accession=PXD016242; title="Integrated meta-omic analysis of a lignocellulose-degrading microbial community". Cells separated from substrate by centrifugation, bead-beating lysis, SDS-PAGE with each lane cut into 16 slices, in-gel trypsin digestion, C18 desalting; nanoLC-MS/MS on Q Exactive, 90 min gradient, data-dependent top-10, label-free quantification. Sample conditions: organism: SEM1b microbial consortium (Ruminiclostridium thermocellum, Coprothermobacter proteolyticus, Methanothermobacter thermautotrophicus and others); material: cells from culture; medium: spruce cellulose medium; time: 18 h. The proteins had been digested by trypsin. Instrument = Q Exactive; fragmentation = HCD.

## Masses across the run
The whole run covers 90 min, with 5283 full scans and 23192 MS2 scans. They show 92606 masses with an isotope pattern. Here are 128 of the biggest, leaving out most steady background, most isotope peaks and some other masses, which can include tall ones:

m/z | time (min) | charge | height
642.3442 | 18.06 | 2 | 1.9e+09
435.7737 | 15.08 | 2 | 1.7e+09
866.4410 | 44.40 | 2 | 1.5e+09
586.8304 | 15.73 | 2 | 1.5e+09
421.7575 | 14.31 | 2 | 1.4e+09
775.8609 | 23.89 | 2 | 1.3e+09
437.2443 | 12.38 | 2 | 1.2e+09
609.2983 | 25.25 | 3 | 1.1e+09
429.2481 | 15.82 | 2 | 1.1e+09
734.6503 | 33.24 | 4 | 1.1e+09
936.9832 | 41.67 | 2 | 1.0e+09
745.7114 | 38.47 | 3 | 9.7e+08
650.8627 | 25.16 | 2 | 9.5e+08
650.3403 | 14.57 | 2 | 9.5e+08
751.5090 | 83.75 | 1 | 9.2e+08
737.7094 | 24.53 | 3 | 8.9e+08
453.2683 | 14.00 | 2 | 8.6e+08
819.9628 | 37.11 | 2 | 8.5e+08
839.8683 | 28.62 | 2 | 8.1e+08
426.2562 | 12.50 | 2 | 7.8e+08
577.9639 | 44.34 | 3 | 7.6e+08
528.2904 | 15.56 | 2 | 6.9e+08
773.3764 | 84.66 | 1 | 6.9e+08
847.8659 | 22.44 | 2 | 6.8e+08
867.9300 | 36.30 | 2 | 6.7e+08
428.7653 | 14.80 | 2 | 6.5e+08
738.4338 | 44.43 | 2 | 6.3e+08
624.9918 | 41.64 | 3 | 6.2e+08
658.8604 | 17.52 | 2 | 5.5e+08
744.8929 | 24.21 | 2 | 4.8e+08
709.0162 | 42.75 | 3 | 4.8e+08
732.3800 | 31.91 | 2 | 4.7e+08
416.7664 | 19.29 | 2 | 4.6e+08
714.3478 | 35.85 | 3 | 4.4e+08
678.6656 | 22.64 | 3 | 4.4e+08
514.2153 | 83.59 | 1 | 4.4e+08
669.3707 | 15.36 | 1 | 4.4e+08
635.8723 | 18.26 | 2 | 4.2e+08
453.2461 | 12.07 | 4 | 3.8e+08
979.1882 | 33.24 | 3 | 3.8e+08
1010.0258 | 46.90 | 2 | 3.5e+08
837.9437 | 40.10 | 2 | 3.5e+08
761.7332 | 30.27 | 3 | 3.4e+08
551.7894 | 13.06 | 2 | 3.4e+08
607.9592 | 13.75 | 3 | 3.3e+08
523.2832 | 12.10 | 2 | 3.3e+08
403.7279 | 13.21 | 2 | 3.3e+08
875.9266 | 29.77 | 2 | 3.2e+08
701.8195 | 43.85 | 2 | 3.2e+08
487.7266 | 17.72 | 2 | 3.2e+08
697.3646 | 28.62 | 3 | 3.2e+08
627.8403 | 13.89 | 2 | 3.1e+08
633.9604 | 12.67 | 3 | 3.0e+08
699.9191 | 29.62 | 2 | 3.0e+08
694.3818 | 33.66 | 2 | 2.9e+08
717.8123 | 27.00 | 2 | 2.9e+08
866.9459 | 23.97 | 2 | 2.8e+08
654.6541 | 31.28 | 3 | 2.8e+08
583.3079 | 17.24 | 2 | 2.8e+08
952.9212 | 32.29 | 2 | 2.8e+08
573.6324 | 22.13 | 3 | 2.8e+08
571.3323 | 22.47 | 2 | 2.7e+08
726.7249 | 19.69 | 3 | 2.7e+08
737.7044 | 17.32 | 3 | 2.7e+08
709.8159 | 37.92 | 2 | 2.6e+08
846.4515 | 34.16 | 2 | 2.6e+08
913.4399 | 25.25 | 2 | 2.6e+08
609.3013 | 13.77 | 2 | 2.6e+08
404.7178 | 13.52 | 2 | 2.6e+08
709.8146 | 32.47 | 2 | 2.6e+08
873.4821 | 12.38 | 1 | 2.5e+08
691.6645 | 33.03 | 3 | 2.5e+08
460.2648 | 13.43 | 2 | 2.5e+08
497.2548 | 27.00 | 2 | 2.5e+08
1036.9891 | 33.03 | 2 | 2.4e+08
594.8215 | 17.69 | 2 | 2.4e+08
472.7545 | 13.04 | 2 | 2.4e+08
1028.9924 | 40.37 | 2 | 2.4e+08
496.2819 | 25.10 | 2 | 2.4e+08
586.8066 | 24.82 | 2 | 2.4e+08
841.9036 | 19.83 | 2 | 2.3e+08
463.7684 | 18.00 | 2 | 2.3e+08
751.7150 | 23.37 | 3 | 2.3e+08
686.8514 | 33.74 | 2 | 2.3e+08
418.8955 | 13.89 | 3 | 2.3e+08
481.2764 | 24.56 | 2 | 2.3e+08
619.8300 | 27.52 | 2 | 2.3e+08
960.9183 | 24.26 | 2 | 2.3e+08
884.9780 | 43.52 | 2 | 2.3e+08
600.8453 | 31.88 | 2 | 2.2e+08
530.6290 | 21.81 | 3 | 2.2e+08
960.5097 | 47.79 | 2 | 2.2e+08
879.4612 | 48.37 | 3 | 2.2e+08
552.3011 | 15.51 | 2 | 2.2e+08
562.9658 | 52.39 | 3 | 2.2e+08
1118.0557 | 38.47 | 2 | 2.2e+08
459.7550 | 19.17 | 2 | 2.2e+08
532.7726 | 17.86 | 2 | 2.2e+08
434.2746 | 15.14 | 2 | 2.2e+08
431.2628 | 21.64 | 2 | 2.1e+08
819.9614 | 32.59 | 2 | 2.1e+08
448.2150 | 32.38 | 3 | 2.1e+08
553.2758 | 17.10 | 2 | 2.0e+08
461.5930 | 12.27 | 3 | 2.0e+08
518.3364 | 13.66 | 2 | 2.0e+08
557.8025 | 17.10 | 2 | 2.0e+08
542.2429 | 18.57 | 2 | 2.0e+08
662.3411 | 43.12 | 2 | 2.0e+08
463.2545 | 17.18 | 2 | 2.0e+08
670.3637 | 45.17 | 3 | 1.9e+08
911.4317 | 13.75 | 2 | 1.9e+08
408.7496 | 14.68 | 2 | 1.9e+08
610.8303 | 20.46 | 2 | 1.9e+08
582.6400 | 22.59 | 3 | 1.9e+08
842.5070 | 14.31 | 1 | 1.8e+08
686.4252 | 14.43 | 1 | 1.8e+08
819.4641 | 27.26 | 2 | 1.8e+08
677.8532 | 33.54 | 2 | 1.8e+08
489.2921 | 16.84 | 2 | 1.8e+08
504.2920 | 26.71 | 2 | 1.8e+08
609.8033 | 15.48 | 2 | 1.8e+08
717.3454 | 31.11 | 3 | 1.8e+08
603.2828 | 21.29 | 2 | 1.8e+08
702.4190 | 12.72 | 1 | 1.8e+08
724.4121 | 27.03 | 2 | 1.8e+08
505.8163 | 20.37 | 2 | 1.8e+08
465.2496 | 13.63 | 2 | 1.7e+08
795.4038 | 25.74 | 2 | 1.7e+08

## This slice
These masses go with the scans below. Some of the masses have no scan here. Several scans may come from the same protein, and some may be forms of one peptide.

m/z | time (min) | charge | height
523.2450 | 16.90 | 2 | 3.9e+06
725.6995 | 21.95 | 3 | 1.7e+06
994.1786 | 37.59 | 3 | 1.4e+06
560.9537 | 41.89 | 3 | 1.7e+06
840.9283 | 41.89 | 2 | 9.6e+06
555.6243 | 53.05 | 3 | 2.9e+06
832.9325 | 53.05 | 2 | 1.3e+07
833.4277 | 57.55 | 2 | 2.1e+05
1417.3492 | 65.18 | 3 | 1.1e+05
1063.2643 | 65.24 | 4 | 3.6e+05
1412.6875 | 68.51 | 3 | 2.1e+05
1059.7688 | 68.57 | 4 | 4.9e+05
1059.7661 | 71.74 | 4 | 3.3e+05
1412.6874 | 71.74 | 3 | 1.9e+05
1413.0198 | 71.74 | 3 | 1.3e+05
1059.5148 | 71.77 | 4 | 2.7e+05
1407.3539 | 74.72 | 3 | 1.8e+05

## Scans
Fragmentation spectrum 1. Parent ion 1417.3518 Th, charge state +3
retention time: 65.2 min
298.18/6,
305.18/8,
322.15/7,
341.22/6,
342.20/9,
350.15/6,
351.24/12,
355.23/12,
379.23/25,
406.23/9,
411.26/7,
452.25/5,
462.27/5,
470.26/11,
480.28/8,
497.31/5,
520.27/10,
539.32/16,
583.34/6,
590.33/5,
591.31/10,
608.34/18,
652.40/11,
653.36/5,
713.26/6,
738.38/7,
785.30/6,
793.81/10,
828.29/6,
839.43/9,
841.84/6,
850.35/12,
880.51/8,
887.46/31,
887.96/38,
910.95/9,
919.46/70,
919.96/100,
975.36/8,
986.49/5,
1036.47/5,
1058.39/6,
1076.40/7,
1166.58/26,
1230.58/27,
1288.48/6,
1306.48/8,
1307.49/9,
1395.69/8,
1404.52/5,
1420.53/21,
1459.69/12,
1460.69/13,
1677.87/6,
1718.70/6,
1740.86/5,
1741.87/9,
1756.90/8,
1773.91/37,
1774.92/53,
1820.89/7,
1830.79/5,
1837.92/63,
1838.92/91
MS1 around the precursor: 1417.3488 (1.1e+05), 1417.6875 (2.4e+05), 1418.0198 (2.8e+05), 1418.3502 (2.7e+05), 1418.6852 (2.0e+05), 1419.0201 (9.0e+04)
Interpretation: YWTDM[+15.9949]DFTTENPSLIQIVELPPAITQPM[+15.9949]FTFANTGTK
Est. probability: 0.99
Interpreted peaks:
- y17++ M+1, 919.96
- y17 M+1, 1838.92
- y17++, 919.46
- y17, 1837.92
- y17-CH4SO M+1, 1774.92
- y17-CH4SO++ M+1, 887.96
- y17-CH4SO, 1773.91
- y17-CH4SO++, 887.46
- y11, 1230.58
- y11-CH4SO, 1166.58
- int(LPPA), 379.23
- b11, 1420.53
- int(PPAITQ), 608.34
- int(PSLIQ), 539.32
- y13 M+1, 1460.69
- y13, 1459.69
- int(LIQ), 355.23
- int(PSLIQI), 652.40
- int(QIVE), 470.26
- y6, 591.31
- y5, 520.27
- y16 M+1, 1741.87
- y4, 406.23
- y8, 839.43
- y17-NH3++, 910.95
- b10 M+1, 1307.49
- int(IVE), 342.20
- b10, 1306.48
- b7, 975.36
- y3, 305.18
- int(PPAIT), 480.28
- y13-CH4SO, 1395.69
- b8, 1076.40
- y17-NH3, 1820.89
- y7, 738.38
- int(PSLI), 411.26
- a2, 322.15
- b8-H2O, 1058.39
- b2, 350.15
- b6, 828.29
- int(QIV), 341.22
- b5, 713.26
- int(PSL), 298.18
- b10-H2O, 1288.48
- y9, 986.49
- b15, 1830.79
- y16, 1740.86

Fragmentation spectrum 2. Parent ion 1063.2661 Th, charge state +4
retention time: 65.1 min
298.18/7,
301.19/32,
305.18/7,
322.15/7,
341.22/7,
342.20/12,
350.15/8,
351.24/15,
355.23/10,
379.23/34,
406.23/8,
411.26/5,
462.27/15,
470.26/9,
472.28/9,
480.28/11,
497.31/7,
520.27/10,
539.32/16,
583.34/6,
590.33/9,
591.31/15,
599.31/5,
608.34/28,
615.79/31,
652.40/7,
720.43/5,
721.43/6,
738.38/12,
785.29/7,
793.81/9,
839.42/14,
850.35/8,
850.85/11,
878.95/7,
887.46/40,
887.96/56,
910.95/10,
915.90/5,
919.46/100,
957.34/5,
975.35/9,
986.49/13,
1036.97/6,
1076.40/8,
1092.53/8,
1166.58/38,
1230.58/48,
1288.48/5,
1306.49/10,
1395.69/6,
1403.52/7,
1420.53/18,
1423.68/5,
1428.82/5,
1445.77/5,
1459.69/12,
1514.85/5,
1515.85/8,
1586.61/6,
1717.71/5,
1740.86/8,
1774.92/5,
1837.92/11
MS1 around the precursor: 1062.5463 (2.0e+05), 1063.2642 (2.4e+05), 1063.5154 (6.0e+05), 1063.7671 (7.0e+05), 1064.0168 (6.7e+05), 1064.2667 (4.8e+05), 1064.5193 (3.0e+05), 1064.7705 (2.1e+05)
Same neutral mass as scan 1, at another charge and at about the same time. Recurring here: scan 1's y7, y8, y9, y11, y13, y16, y17 and y17++.
Interpretation: YWTDM[+15.9949]DFTTENPSLIQIVELPPAITQPM[+15.9949]FTFANTGTK
Est. probability: 0.90
Interpreted peaks:
- y17++, 919.46
- y17-CH4SO++ M+1, 887.96
- y11, 1230.58
- y17-CH4SO++, 887.46
- y11-CH4SO, 1166.58
- int(LPPA), 379.23
- y11++, 615.79
- int(PPAITQ), 608.34
- b11, 1420.53
- int(PSLIQ), 539.32
- y6, 591.31
- y8, 839.42
- y9, 986.49
- y13, 1459.69
- int(IVE), 342.20
- y7, 738.38
- int(PPAIT), 480.28
- y17, 1837.92
- b10, 1306.49
- int(LIQ), 355.23
- y17-NH3++, 910.95
- y5, 520.27
- int(QIVE), 470.26
- b7, 975.35
- y16, 1740.86
- b2, 350.15
- b8, 1076.40
- y4, 406.23
- b11-NH3, 1403.52
- y3, 305.18
- int(PSL), 298.18
- int(QIV), 341.22
- a2, 322.15
- int(PSLIQI), 652.40
- b13-H2O, 1586.61
- y13-CH4SO, 1395.69
- b7-H2O, 957.34
- b10-H2O, 1288.48
- int(PSLI), 411.26
- b14, 1717.71

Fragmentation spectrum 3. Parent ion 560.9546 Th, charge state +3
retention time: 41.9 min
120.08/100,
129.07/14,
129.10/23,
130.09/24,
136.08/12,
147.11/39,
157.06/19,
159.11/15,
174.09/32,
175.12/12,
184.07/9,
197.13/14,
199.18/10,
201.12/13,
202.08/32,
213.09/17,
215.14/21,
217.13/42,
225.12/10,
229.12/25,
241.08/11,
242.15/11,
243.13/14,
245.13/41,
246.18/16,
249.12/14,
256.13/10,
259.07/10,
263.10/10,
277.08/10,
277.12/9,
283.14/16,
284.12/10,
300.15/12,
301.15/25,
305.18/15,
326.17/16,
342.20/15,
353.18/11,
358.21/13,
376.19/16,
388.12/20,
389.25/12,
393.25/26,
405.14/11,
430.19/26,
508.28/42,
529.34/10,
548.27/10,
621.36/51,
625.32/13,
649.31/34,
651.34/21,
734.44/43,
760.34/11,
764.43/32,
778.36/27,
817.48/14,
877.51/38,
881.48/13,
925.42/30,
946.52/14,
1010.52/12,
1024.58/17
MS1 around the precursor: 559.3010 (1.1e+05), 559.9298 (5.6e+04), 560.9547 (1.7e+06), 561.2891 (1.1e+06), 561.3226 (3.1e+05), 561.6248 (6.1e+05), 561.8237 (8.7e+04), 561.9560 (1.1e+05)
Interpretation: NSVELQEM[+15.9949]LLDFVK
Est. probability: 0.99
Interpreted peaks:
- immonium F, 120.08
- y5, 621.36
- y6, 734.44
- y4, 508.28
- y1, 147.11
- a2, 174.09
- b2, 202.08
- b4, 430.19
- y3, 393.25
- int(VE), 229.12
- b3, 301.15
- y1-NH3, 130.09
- y1-H2O, 129.10
- int(EL-CO), 215.14
- b3-H2O, 283.14
- int(LDF), 376.19
- y2, 246.18
- int(VEL), 342.20
- int(EL), 243.13
- y3++, 197.13
- y7-CH4SO, 817.48
- y8-CH4SO, 946.52
- y7, 881.48
- int(VE-CO), 201.12
- y8, 1010.52
- int(LQ), 242.15
- int(QEM[+15.9949]), 405.14
- int(EM[+15.9949]-H2O), 259.07
- int(DF), 263.10
- int(EL-H2O), 225.12
- b3-NH3, 284.12
- int(EM[+15.9949]), 277.08
- b2-H2O, 184.07

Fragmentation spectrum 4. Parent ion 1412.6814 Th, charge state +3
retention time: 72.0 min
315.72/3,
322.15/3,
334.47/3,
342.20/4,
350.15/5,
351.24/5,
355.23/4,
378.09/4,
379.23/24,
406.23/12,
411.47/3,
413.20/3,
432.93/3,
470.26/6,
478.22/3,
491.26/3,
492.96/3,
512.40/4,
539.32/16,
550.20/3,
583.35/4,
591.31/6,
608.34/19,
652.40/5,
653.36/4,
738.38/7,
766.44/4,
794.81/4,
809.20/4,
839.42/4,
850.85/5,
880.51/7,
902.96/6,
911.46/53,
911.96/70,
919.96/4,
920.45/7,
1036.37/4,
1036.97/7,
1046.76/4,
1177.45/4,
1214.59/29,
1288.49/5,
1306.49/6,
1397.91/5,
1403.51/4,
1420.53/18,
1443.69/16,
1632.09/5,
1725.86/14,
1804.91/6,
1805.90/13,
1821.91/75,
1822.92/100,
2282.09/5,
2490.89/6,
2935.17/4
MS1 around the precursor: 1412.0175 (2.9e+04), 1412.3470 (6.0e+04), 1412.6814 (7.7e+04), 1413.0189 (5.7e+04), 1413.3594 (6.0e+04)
Interpretation: YWTDM[+15.9949]DFTTENPSLIQIVELPPAITQPMFTFANTGTK at M+2
Est. probability: 0.45
Could also be: YWTDM[+15.9949]DFTTENPSLIQ[+0.9840]IVELPPAITQPMFTFANTGTK at M+1 (confidence 0.40); YWTDM[+15.9949]DFTTEN[+0.9840]PSLIQIVELPPAITQPMFTFANTGTK at M+1 (confidence 0.05)
Interpreted peaks (first sequence):
- y17 M+1, 1822.92
- y17, 1821.91
- y17++ M+1, 911.96
- y17++, 911.46
- y11, 1214.59
- int(LPPA), 379.23
- int(PPAITQ), 608.34
- b11, 1420.53
- y13, 1443.69
- int(PSLIQ), 539.32
- y17-NH3 M+1, 1805.90
- y4, 406.23
- y7, 738.38
- int(QIVE), 470.26
- y17-NH3++, 902.96
- y17-NH3, 1804.91
- b10, 1306.49
- y6, 591.31
- int(PSLIQI), 652.40
- b10-H2O, 1288.49
- b2, 350.15
- y8, 839.42
- b11-NH3, 1403.51
- int(LIQ), 355.23
- int(IVE), 342.20
- b9, 1177.45
- int(DM[+15.9949]D), 378.09
- a2, 322.15
- int(WTDM[+15.9949]), 550.20

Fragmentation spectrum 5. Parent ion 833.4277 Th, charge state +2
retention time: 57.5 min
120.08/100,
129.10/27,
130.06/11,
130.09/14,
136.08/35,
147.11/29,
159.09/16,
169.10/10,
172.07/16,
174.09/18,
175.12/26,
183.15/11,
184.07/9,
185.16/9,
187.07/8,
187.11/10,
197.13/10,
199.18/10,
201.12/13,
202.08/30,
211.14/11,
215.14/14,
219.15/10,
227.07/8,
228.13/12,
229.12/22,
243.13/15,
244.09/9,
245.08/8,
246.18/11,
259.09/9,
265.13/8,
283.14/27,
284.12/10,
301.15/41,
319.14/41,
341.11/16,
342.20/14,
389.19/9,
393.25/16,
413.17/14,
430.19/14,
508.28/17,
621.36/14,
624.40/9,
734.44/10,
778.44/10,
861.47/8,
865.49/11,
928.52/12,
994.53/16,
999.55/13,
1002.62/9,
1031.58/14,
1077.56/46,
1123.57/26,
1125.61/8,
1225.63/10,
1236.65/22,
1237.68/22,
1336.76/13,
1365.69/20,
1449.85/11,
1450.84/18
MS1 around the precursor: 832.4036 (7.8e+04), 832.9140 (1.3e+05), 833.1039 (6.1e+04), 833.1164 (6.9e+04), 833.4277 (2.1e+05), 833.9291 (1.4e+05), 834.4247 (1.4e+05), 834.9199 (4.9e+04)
Against scan 3, the neutral mass is about 15.00 Da lighter. Recurring here: scan 3's b3, b4, y1, y2, y3, y4, y5 and y6.
Interpretation: NSVELQ[+0.9840]EMLLDFVK
Est. probability: 0.99
Interpreted peaks:
- immonium F, 120.08
- b3, 301.15
- b2, 202.08
- y1, 147.11
- b3-H2O, 283.14
- y1-H2O, 129.10
- y9, 1123.57
- int(VE), 229.12
- y10, 1236.65
- y11, 1365.69
- a2, 174.09
- y4, 508.28
- y3, 393.25
- y8, 994.53
- int(EL), 243.13
- int(VEL), 342.20
- y1-NH3, 130.09
- int(EL-CO), 215.14
- b4-NH3, 413.17
- y5, 621.36
- b4, 430.19
- int(VE-CO), 201.12
- y7, 865.49
- y2, 246.18
- y6, 734.44
- int(SV-H2O), 169.10
- b3-NH3, 284.12
- int(SV), 187.11
- b2-H2O, 184.07
- int(Q[+0.9840]E), 259.09

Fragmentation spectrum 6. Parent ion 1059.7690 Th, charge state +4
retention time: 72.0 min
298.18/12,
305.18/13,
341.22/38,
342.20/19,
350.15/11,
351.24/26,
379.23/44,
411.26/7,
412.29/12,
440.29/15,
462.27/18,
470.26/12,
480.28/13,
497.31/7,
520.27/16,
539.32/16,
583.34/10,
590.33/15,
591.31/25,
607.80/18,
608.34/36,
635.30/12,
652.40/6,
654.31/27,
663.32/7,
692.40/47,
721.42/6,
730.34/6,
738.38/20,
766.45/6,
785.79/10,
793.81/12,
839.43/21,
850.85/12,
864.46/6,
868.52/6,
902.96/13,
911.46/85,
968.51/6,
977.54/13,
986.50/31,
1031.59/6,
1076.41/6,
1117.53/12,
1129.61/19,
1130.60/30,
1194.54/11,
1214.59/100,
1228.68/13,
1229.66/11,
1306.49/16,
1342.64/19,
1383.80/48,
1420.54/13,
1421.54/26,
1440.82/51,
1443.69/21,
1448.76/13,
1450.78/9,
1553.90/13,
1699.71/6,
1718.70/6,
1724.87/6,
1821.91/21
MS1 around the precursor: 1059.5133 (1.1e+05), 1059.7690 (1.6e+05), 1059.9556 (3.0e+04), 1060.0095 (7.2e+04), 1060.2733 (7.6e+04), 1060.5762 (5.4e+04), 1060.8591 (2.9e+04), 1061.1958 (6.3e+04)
Interpretation: YWTDM[+15.9949]DFTTENPSLIQIVELPPAITQPMFTFANTGTK at M+2
Est. probability: 0.85
Interpreted peaks:
- y11, 1214.59
- y17++, 911.46
- int(LPPA), 379.23
- int(QIV), 341.22
- int(PPAITQ), 608.34
- y9, 986.50
- b11 M+1, 1421.54
- y6, 591.31
- y13, 1443.69
- y8, 839.43
- y17, 1821.91
- y7, 738.38
- y21-H2O++, 1129.61
- y12, 1342.64
- int(IVE), 342.20
- y11++, 607.80
- y5, 520.27
- int(PSLIQ), 539.32
- b10, 1306.49
- b11, 1420.54
- int(PPAIT), 480.28
- y17-NH3++, 902.96
- y3, 305.18
- int(PSL), 298.18
- y10, 1117.53
- int(QIVE), 470.26
- b2, 350.15
- int(PSLI), 411.26
- b14-H2O, 1699.71
- b8, 1076.41
- y16, 1724.87
- int(PSLIQI), 652.40

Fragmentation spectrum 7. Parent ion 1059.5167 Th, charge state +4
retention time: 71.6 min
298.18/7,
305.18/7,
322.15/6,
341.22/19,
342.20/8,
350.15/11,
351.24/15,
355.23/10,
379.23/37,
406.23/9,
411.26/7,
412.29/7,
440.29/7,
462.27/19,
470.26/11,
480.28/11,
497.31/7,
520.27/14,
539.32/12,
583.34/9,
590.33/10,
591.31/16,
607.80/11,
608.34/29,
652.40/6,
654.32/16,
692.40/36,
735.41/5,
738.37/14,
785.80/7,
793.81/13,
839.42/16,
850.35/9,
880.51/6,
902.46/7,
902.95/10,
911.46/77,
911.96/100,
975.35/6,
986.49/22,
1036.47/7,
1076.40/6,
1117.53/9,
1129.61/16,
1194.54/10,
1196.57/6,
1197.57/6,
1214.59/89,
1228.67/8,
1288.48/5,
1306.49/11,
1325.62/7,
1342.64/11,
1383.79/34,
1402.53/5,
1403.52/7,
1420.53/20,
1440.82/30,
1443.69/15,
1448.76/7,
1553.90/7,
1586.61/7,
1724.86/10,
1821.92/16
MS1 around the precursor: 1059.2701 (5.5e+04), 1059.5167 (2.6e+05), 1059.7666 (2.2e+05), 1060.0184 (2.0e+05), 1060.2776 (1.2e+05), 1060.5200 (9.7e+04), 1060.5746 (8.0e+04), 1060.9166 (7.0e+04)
Interpretation: YWTDM[+15.9949]DFTTENPSLIQIVELPPAITQPMFTFANTGTK at M+1
Est. probability: 0.98
Interpreted peaks:
- y17++ M+1, 911.96
- y11, 1214.59
- y17++, 911.46
- int(LPPA), 379.23
- int(PPAITQ), 608.34
- y9, 986.49
- b11, 1420.53
- int(QIV), 341.22
- y17, 1821.92
- y6, 591.31
- y21-H2O++, 1129.61
- y8, 839.42
- y13, 1443.69
- y7, 738.37
- y5, 520.27
- int(PSLIQ), 539.32
- int(PPAIT), 480.28
- y11++, 607.80
- y12, 1342.64
- b10, 1306.49
- b2, 350.15
- int(QIVE), 470.26
- int(LIQ), 355.23
- y17-NH3++, 902.95
- y16, 1724.86
- y4, 406.23
- y10, 1117.53
- int(IVE), 342.20
- b11-NH3, 1403.52
- y17-H2O++, 902.46
- y3, 305.18
- int(PSLI), 411.26
- y12-NH3, 1325.62
- b13-H2O, 1586.61
- int(PSL), 298.18
- b8, 1076.40
- int(PSLIQI), 652.40
- y11-NH3, 1197.57
- y11-H2O, 1196.57
- a2, 322.15
- b7, 975.35
- b11-H2O, 1402.53
- b10-H2O, 1288.48

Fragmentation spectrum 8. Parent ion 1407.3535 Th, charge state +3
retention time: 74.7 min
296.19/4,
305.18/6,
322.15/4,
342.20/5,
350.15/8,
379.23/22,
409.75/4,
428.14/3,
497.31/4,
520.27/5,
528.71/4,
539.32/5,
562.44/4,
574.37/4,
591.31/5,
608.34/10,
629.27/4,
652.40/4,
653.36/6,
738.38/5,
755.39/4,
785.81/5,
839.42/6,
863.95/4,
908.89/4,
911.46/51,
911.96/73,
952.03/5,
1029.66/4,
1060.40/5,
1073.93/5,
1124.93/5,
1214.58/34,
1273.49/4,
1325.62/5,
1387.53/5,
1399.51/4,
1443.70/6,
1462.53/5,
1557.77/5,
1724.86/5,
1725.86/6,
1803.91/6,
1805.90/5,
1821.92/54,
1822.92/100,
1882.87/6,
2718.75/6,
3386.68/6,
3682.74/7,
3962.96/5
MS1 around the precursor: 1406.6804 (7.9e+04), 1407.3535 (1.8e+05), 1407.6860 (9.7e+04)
Interpretation: YWTDMDFTTENPSLIQIVELPPAITQPMFTFANTGTK at M+2
Est. probability: 0.70
Could also be: YWTDMDFTTEN[+0.9840]PSLIQIVELPPAITQPMFTFANTGTK at M+1 (confidence 0.15)
Interpreted peaks (first sequence):
- y17 M+1, 1822.92
- y17++ M+1, 911.96
- y17, 1821.92
- y17++, 911.46
- y11, 1214.58
- int(LPPA), 379.23
- int(PPAITQ), 608.34
- b2, 350.15
- y13, 1443.70
- y17-H2O, 1803.91
- y16 M+1, 1725.86
- y3, 305.18
- y8, 839.42
- y16, 1724.86
- int(PSLIQ), 539.32
- y6, 591.31
- y7, 738.38
- b11-NH3, 1387.53
- int(IVE), 342.20
- y12-NH3, 1325.62
- b8, 1060.40
- y5, 520.27
- int(PSLIQI), 652.40
- a2, 322.15

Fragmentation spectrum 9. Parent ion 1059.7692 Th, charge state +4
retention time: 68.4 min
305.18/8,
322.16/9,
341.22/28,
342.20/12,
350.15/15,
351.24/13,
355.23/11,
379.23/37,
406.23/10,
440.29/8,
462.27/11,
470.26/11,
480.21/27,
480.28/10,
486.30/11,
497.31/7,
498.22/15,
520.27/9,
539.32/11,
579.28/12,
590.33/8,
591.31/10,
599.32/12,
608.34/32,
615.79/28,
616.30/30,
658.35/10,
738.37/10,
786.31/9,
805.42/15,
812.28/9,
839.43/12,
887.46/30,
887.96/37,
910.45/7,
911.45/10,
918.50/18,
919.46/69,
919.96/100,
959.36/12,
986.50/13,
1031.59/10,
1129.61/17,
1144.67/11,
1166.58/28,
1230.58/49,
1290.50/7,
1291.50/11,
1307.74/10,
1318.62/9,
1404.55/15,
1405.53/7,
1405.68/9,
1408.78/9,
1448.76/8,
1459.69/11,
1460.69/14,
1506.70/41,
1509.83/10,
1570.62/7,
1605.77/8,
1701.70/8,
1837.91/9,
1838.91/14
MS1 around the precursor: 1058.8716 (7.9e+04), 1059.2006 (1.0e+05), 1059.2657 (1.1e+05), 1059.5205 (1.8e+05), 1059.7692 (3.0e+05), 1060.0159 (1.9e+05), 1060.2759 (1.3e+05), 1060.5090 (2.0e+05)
Interpretation: YWTDMDFTTENPSLIQIVELPPAITQPM[+15.9949]FTFANTGTK at M+2
Est. probability: 0.85
Interpreted peaks:
- y17++ M+1, 919.96
- y17++, 919.46
- y11, 1230.58
- y17-CH4SO++ M+1, 887.96
- int(LPPA), 379.23
- int(PPAITQ), 608.34
- y17-CH4SO++, 887.46
- y11++ M+1, 616.30
- int(QIV), 341.22
- y11-CH4SO, 1166.58
- y11++, 615.79
- b2, 350.15
- b11, 1404.55
- y17 M+1, 1838.91
- y13 M+1, 1460.69
- y9, 986.50
- y8, 839.43
- b7, 959.36
- int(IVE), 342.20
- int(PSLIQ), 539.32
- int(QIVE), 470.26
- int(LIQ), 355.23
- b10 M+1, 1291.50
- y13, 1459.69
- y4, 406.23
- y6, 591.31
- y7, 738.37
- int(PPAIT), 480.28
- y5, 520.27
- a2, 322.16
- y17, 1837.91
- b6, 812.28
- b14, 1701.70
- y3, 305.18
- y17-H2O++, 910.45
- b10, 1290.50
- b13-H2O, 1570.62

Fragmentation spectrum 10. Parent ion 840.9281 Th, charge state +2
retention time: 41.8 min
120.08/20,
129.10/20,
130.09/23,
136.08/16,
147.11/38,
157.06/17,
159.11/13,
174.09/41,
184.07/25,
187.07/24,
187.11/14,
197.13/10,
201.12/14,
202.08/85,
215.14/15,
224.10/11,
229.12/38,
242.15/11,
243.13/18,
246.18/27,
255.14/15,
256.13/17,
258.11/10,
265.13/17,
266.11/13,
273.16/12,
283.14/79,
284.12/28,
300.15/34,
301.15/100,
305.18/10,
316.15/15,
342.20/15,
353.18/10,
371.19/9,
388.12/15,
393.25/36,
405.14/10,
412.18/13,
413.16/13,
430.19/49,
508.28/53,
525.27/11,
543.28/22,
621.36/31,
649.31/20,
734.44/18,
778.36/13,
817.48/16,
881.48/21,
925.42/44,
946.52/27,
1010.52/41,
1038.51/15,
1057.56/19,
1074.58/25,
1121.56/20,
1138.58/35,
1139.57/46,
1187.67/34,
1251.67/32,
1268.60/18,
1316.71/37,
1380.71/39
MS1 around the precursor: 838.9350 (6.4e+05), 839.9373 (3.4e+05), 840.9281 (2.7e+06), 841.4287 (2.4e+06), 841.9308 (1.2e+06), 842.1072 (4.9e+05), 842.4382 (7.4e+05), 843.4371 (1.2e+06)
Same neutral mass as scan 3, at another charge and at about the same time. Shared peaks include scan 3's y1, y2, y3, y4, y5, y6, y7 and y8.
Interpretation: NSVELQEM[+15.9949]LLDFVK
Est. probability: 0.99
Interpreted peaks:
- b3, 301.15
- b2, 202.08
- b3-H2O, 283.14
- y4, 508.28
- b4, 430.19
- y8, 1010.52
- a2, 174.09
- y11, 1380.71
- int(VE), 229.12
- y1, 147.11
- y11-CH4SO, 1316.71
- y3, 393.25
- y9, 1138.58
- y10-CH4SO, 1187.67
- y10, 1251.67
- y5, 621.36
- b3-NH3, 284.12
- y8-CH4SO, 946.52
- y2, 246.18
- y9-CH4SO, 1074.58
- b2-H2O, 184.07
- y1-NH3, 130.09
- b5, 543.28
- y7, 881.48
- immonium F, 120.08
- y9-NH3, 1121.56
- y1-H2O, 129.10
- int(EL), 243.13
- y6, 734.44
- y7-CH4SO, 817.48
- int(EL-CO), 215.14
- int(SVE), 316.15
- int(VEL), 342.20
- int(VE-CO), 201.12
- int(SV), 187.11
- int(SV-CO), 159.11
- b4-H2O, 412.18
- b4-NH3, 413.16
- a3, 273.16
- int(LQ), 242.15
- b5-H2O, 525.27
- int(QEM[+15.9949]), 405.14
- int(ELQ-H2O), 353.18
- int(QE), 258.11
- int(ELQ), 371.19

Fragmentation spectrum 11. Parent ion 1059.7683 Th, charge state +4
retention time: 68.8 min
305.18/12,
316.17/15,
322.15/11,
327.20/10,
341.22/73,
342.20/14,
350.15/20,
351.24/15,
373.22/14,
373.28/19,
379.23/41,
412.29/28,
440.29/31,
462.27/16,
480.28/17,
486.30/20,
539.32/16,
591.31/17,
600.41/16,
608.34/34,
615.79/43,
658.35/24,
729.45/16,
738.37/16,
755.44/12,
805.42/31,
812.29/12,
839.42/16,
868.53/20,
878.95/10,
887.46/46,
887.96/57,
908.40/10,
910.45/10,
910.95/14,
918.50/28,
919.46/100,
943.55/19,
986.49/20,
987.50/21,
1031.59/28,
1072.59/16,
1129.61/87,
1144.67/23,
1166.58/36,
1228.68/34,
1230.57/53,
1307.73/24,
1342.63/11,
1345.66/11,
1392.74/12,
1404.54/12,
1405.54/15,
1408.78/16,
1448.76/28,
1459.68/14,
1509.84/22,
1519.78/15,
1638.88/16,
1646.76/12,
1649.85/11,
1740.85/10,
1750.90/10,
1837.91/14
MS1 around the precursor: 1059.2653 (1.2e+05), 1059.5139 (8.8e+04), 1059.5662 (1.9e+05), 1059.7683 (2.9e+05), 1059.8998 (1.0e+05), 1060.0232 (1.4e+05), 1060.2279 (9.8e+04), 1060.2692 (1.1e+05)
Interpretation: YWTDMDFTTENPSLIQIVELPPAITQPM[+15.9949]FTFANTGTK at M+2
Est. probability: 0.85
Interpreted peaks:
- y17++, 919.46
- int(QIV), 341.22
- y17-CH4SO++ M+1, 887.96
- y11, 1230.57
- y17-CH4SO++, 887.46
- y11++, 615.79
- int(LPPA), 379.23
- y11-CH4SO, 1166.58
- int(PPAITQ), 608.34
- y9 M+1, 987.50
- y9, 986.49
- b2, 350.15
- y6, 591.31
- int(PPAIT), 480.28
- y7, 738.37
- int(PSLIQ), 539.32
- y8, 839.42
- b11 M+1, 1405.54
- y17-NH3++, 910.95
- int(IVE), 342.20
- y13, 1459.68
- y17, 1837.91
- b6, 812.29
- y3, 305.18
- b11, 1404.54
- a2, 322.15
- y17-H2O++, 910.45
- y16, 1740.85

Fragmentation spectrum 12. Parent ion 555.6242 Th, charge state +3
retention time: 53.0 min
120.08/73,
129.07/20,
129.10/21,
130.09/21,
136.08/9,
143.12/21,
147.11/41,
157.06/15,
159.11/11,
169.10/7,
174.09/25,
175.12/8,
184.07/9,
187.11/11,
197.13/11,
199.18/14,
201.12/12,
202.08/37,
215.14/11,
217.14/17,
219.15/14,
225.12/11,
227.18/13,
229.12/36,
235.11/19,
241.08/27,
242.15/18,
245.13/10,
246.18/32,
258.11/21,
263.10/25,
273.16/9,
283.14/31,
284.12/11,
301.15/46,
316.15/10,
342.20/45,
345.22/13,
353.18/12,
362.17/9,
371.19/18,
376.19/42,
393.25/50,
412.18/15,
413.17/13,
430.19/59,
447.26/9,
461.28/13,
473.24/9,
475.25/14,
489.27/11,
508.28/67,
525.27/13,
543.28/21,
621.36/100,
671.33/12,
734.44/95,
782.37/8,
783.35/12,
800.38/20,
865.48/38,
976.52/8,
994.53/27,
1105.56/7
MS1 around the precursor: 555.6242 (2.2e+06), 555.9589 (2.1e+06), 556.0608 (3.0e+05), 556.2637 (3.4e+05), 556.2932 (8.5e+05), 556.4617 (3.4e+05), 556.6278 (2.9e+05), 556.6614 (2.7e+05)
Against scan 5, this peptide measures about 0.99 Da lighter. Recurring here: that scan's y1, y2, y3, y4, y5, y6, y7 and y8.
Interpretation: NSVELQEMLLDFVK
Est. probability: 0.99
Interpreted peaks:
- y5, 621.36
- y6, 734.44
- immonium F, 120.08
- y4, 508.28
- b4, 430.19
- y3, 393.25
- b3, 301.15
- int(VEL), 342.20
- int(LDF), 376.19
- y1, 147.11
- y7, 865.48
- b2, 202.08
- int(VE), 229.12
- y2, 246.18
- b3-H2O, 283.14
- y8, 994.53
- int(DF), 263.10
- a2, 174.09
- b5, 543.28
- int(QE), 258.11
- y1-NH3, 130.09
- y1-H2O, 129.10
- b7, 800.38
- int(DF-CO), 235.11
- int(ELQ), 371.19
- int(LQ), 242.15
- int(ML-CO), 217.14
- b4-H2O, 412.18
- int(LL-CO), 199.18
- int(LDFV), 475.25
- b5-H2O, 525.27
- b4-NH3, 413.17
- int(LL), 227.18
- int(VE-CO), 201.12
- int(ELQ-H2O), 353.18
- b7-NH3, 783.35
- b6, 671.33
- int(SV), 187.11
- int(SV-CO), 159.11
- y3++, 197.13
- b3-NH3, 284.12
- int(LLDF), 489.27
- int(ML), 245.13
- int(SVE), 316.15
- int(DFV), 362.17
- int(MLLD), 473.24
- b2-H2O, 184.07
- a3, 273.16
- b7-H2O, 782.37
- y8-H2O, 976.52
- int(SV-H2O), 169.10
- y9-NH3, 1105.56

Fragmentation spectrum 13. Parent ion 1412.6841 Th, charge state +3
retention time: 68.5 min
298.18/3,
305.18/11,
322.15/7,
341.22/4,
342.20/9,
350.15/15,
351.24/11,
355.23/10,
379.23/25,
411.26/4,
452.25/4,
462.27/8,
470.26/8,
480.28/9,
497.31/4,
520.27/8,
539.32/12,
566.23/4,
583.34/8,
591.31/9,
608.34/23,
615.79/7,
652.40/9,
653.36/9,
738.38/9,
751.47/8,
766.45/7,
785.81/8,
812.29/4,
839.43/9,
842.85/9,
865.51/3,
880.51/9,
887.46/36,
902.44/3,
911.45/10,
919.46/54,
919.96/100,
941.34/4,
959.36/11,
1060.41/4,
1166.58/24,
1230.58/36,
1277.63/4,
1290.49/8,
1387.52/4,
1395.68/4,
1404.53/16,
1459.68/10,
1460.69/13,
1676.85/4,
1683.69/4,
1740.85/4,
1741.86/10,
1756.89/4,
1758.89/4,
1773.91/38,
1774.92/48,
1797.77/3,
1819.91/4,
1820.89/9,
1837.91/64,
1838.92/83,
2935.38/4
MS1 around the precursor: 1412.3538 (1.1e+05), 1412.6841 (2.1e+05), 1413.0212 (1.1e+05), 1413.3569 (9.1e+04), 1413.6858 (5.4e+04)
Interpretation: YWTDMDFTTENPSLIQIVELPPAITQPM[+15.9949]FTFANTGTK at M+2
Est. probability: 0.80
Could also be: YWTDMDFTTENPSLIQ[+0.9840]IVELPPAITQPM[+15.9949]FTFANTGTK at M+1 (confidence 0.05)
Interpreted peaks (first sequence):
- y17++ M+1, 919.96
- y17 M+1, 1838.92
- y17, 1837.91
- y17++, 919.46
- y17-CH4SO M+1, 1774.92
- y17-CH4SO, 1773.91
- y11, 1230.58
- y17-CH4SO++, 887.46
- int(LPPA), 379.23
- y11-CH4SO, 1166.58
- int(PPAITQ), 608.34
- b11, 1404.53
- b2, 350.15
- y13 M+1, 1460.69
- int(PSLIQ), 539.32
- b7, 959.36
- y3, 305.18
- y16 M+1, 1741.86
- int(LIQ), 355.23
- y13, 1459.68
- int(IVE), 342.20
- int(PSLIQI), 652.40
- y8, 839.43
- int(PPAIT), 480.28
- y6, 591.31
- y7, 738.38
- y17-NH3, 1820.89
- int(QIVE), 470.26
- b10, 1290.49
- y5, 520.27
- y11++, 615.79
- a2, 322.15
- b8, 1060.41
- b6, 812.29
- b14-H2O, 1683.69
- int(QIV), 341.22
- b7-H2O, 941.34
- y13-CH4SO, 1395.68
- b4, 566.23
- int(PSLI), 411.26
- y16-CH4SO, 1676.85
- y17-H2O, 1819.91
- b11-NH3, 1387.52
- y16, 1740.85
- int(PSL), 298.18
- b15-NH3, 1797.77

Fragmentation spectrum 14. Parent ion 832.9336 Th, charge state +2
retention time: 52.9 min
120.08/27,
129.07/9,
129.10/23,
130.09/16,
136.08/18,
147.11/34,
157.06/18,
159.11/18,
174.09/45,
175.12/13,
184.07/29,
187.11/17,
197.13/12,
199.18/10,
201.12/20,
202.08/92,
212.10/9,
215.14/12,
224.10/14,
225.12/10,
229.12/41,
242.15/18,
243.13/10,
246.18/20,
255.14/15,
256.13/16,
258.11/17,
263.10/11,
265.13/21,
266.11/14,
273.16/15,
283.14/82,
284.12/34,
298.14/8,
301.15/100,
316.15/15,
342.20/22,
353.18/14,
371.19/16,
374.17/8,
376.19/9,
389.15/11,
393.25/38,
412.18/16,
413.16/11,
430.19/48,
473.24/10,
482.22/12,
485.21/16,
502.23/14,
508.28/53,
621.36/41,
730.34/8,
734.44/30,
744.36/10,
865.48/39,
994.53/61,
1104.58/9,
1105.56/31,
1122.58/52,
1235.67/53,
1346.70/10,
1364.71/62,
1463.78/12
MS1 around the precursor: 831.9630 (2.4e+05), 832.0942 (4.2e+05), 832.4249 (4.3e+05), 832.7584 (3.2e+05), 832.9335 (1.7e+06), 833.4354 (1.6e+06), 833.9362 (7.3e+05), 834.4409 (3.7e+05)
Same neutral mass as scan 12, in a different charge state and at about the same time. The peaks in common include scan 12's y1, y2, y3, y4, y5, y6, y7 and y8.
Interpretation: NSVELQEMLLDFVK
Est. probability: 0.99
Interpreted peaks:
- b3, 301.15
- b2, 202.08
- b3-H2O, 283.14
- y11, 1364.71
- y8, 994.53
- y4, 508.28
- y10, 1235.67
- y9, 1122.58
- b4, 430.19
- a2, 174.09
- y5, 621.36
- int(VE), 229.12
- y7, 865.48
- y3, 393.25
- y1, 147.11
- b3-NH3, 284.12
- y9-NH3, 1105.56
- y6, 734.44
- b2-H2O, 184.07
- immonium F, 120.08
- y1-H2O, 129.10
- int(VEL), 342.20
- y2, 246.18
- int(VE-CO), 201.12
- int(LQ), 242.15
- int(SV-CO), 159.11
- int(QE), 258.11
- int(SV), 187.11
- y1-NH3, 130.09
- int(ELQ), 371.19
- b4-H2O, 412.18
- int(SVE), 316.15
- a3, 273.16
- int(ELQ-H2O), 353.18
- int(LQEM), 502.23
- y12, 1463.78
- int(EL-CO), 215.14
- b4-NH3, 413.16
- int(QEM), 389.15
- int(DF), 263.10
- y11-H2O, 1346.70
- int(MLLD), 473.24
- int(EL), 243.13
- int(EL-H2O), 225.12
- y9-H2O, 1104.58
- int(LDF), 376.19
- int(SVE-H2O), 298.14
- int(EML), 374.17

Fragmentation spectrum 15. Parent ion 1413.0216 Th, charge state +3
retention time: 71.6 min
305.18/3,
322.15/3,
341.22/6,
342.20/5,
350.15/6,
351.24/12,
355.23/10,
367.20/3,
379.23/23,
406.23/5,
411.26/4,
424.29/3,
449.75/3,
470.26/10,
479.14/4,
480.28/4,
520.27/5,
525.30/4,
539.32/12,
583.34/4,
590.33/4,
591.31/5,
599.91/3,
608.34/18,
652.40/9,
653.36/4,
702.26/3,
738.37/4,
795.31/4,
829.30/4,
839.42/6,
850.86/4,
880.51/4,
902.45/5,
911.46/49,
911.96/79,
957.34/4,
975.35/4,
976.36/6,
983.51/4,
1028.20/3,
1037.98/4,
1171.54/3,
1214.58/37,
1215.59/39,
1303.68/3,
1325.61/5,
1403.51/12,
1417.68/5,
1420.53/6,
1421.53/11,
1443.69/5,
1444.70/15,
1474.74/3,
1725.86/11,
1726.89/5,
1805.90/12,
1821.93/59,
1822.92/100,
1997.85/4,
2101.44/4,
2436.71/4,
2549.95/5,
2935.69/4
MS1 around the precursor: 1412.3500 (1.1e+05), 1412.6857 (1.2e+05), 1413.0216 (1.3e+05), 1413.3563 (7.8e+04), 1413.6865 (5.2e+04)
Interpretation: YWTDM[+15.9949]DFTTENPSLIQIVELPPAITQPMFTFANTGTK at M+3
Est. probability: 0.80
Could also be: YWTDM[+15.9949]DFTTENPSLIQIVELPPAITQ[+0.9840]PMFTFANTGTK at M+2 (confidence 0.05)
Interpreted peaks (first sequence):
- y17 M+1, 1822.92
- y17++ M+1, 911.96
- y17, 1821.93
- y17++, 911.46
- y11 M+1, 1215.59
- y11, 1214.58
- int(LPPA), 379.23
- int(PPAITQ), 608.34
- y13 M+1, 1444.70
- int(PSLIQ), 539.32
- b11-NH3, 1403.51
- b11 M+1, 1421.53
- int(LIQ), 355.23
- int(QIVE), 470.26
- int(PSLIQI), 652.40
- b2, 350.15
- b11, 1420.53
- int(QIV), 341.22
- b7 M+1, 976.36
- y8, 839.42
- y13, 1443.69
- y6, 591.31
- y4, 406.23
- int(IVE), 342.20
- y12-NH3, 1325.61
- y5, 520.27
- y17-H2O++, 902.45
- int(TDM[+15.9949]D), 479.14
- b7-H2O, 957.34
- int(PSLI), 411.26
- y7, 738.37
- int(PPAIT), 480.28
- b7, 975.35
- a2, 322.15
- y3, 305.18

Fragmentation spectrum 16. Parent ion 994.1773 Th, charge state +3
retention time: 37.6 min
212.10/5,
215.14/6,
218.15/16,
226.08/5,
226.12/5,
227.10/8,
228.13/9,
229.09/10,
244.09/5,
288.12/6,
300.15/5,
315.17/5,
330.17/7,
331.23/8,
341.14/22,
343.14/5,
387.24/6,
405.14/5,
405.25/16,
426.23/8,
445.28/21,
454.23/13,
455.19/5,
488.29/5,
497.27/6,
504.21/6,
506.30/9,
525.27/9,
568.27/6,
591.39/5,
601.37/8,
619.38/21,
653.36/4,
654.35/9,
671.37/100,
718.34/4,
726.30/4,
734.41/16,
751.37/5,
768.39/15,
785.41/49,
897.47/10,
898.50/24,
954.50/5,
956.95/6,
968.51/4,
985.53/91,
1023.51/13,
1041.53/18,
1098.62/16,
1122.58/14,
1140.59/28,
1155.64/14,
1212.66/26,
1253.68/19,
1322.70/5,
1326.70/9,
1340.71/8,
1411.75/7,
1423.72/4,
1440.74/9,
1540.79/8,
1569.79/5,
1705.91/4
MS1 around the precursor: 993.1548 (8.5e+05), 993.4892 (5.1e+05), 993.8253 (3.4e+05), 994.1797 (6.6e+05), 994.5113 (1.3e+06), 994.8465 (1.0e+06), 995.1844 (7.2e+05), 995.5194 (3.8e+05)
Interpretation: KYITIDYGSVLSAENNGGISLNPENLAK
Est. probability: 0.99
Interpreted peaks:
- y6, 671.37
- y9, 985.53
- y7, 785.41
- b10, 1140.59
- y12, 1212.66
- y8, 898.50
- int(NPE), 341.14
- b5, 619.38
- y4, 445.28
- b11, 1253.68
- b9, 1041.53
- b3, 405.25
- b6, 734.41
- y10, 1098.62
- y2, 218.15
- y7-NH3, 768.39
- y11, 1155.64
- b10-H2O, 1122.58
- int(LNPE), 454.23
- b9-H2O, 1023.51
- b7, 897.47
- int(NN), 229.09
- y13, 1326.70
- y6-NH3, 654.35
- int(PENLA), 525.27
- y14, 1440.74
- b4, 506.30
- int(LN), 228.13
- y3, 331.23
- int(PE), 227.10
- b12, 1340.71
- b5-H2O, 601.37
- b14, 1540.79
- b13, 1411.75
- int(TID), 330.17
- b3-H2O, 387.24
- int(IT), 215.14
- int(SAE), 288.12
- a5, 591.39
- b8, 954.50
- y15, 1569.79
- b4-H2O, 488.29
- int(NNGG), 343.14
- int(NP), 212.10
- int(EN-H2O), 226.08
- int(NPEN), 455.19
- int(SLN), 315.17
- int(EN), 244.09
- b12-H2O, 1322.70
- y14-NH3, 1423.72
- y6-H2O, 653.36

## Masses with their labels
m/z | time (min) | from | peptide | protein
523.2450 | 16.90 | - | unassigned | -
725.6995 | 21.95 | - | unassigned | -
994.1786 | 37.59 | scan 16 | KYITIDYGSVLSAENNGGISLNPENLAK | Copper amine oxidase-like domain-containing protein (A3DGQ2)
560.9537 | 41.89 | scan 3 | NSVELQEM[+15.9949]LLDFVK | Copper amine oxidase-like domain-containing protein (A3DGQ2)
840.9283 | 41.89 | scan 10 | NSVELQEM[+15.9949]LLDFVK | Copper amine oxidase-like domain-containing protein (A3DGQ2)
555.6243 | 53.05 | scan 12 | NSVELQEMLLDFVK | Copper amine oxidase-like domain-containing protein (A3DGQ2)
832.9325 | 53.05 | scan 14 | NSVELQEMLLDFVK | Copper amine oxidase-like domain-containing protein (A3DGQ2)
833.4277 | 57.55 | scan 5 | NSVELQ[+0.9840]EMLLDFVK | Copper amine oxidase-like domain-containing protein (A3DGQ2)
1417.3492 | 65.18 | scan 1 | YWTDM[+15.9949]DFTTENPSLIQIVELPPAITQPM[+15.9949]FTFANTGTK | Copper amine oxidase-like domain-containing protein (A3DGQ2)
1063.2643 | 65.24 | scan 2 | YWTDM[+15.9949]DFTTENPSLIQIVELPPAITQPM[+15.9949]FTFANTGTK | Copper amine oxidase-like domain-containing protein (A3DGQ2)
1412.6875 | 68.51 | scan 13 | YWTDMDFTTENPSLIQIVELPPAITQPM[+15.9949]FTFANTGTK at M+2 (uncertain) | Copper amine oxidase-like domain-containing protein (A3DGQ2)
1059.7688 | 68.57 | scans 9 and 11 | YWTDMDFTTENPSLIQIVELPPAITQPM[+15.9949]FTFANTGTK at M+2 | Copper amine oxidase-like domain-containing protein (A3DGQ2)
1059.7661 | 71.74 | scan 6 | YWTDM[+15.9949]DFTTENPSLIQIVELPPAITQPMFTFANTGTK at M+2 | Copper amine oxidase-like domain-containing protein (A3DGQ2)
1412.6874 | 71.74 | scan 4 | YWTDM[+15.9949]DFTTENPSLIQIVELPPAITQPMFTFANTGTK at M+2 (uncertain) | Copper amine oxidase-like domain-containing protein (A3DGQ2)
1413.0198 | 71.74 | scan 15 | YWTDM[+15.9949]DFTTENPSLIQIVELPPAITQPMFTFANTGTK at M+3 (uncertain) | Copper amine oxidase-like domain-containing protein (A3DGQ2)
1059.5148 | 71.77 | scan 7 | YWTDM[+15.9949]DFTTENPSLIQIVELPPAITQPMFTFANTGTK at M+1 | Copper amine oxidase-like domain-containing protein (A3DGQ2)
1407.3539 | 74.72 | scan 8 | YWTDMDFTTENPSLIQIVELPPAITQPMFTFANTGTK at M+2 (uncertain) | Copper amine oxidase-like domain-containing protein (A3DGQ2)

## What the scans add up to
- Scans 1, 2, 3, 4, 5, 6, 7, 8, 9, 10, 11, 12, 13, 14, 15 and 16: 3 peptides of Copper amine oxidase-like domain-containing protein (Cthe_1912, A3DGQ2, Acetivibrio thermocellus). These scans cover residues 113-191 of its 535 residues.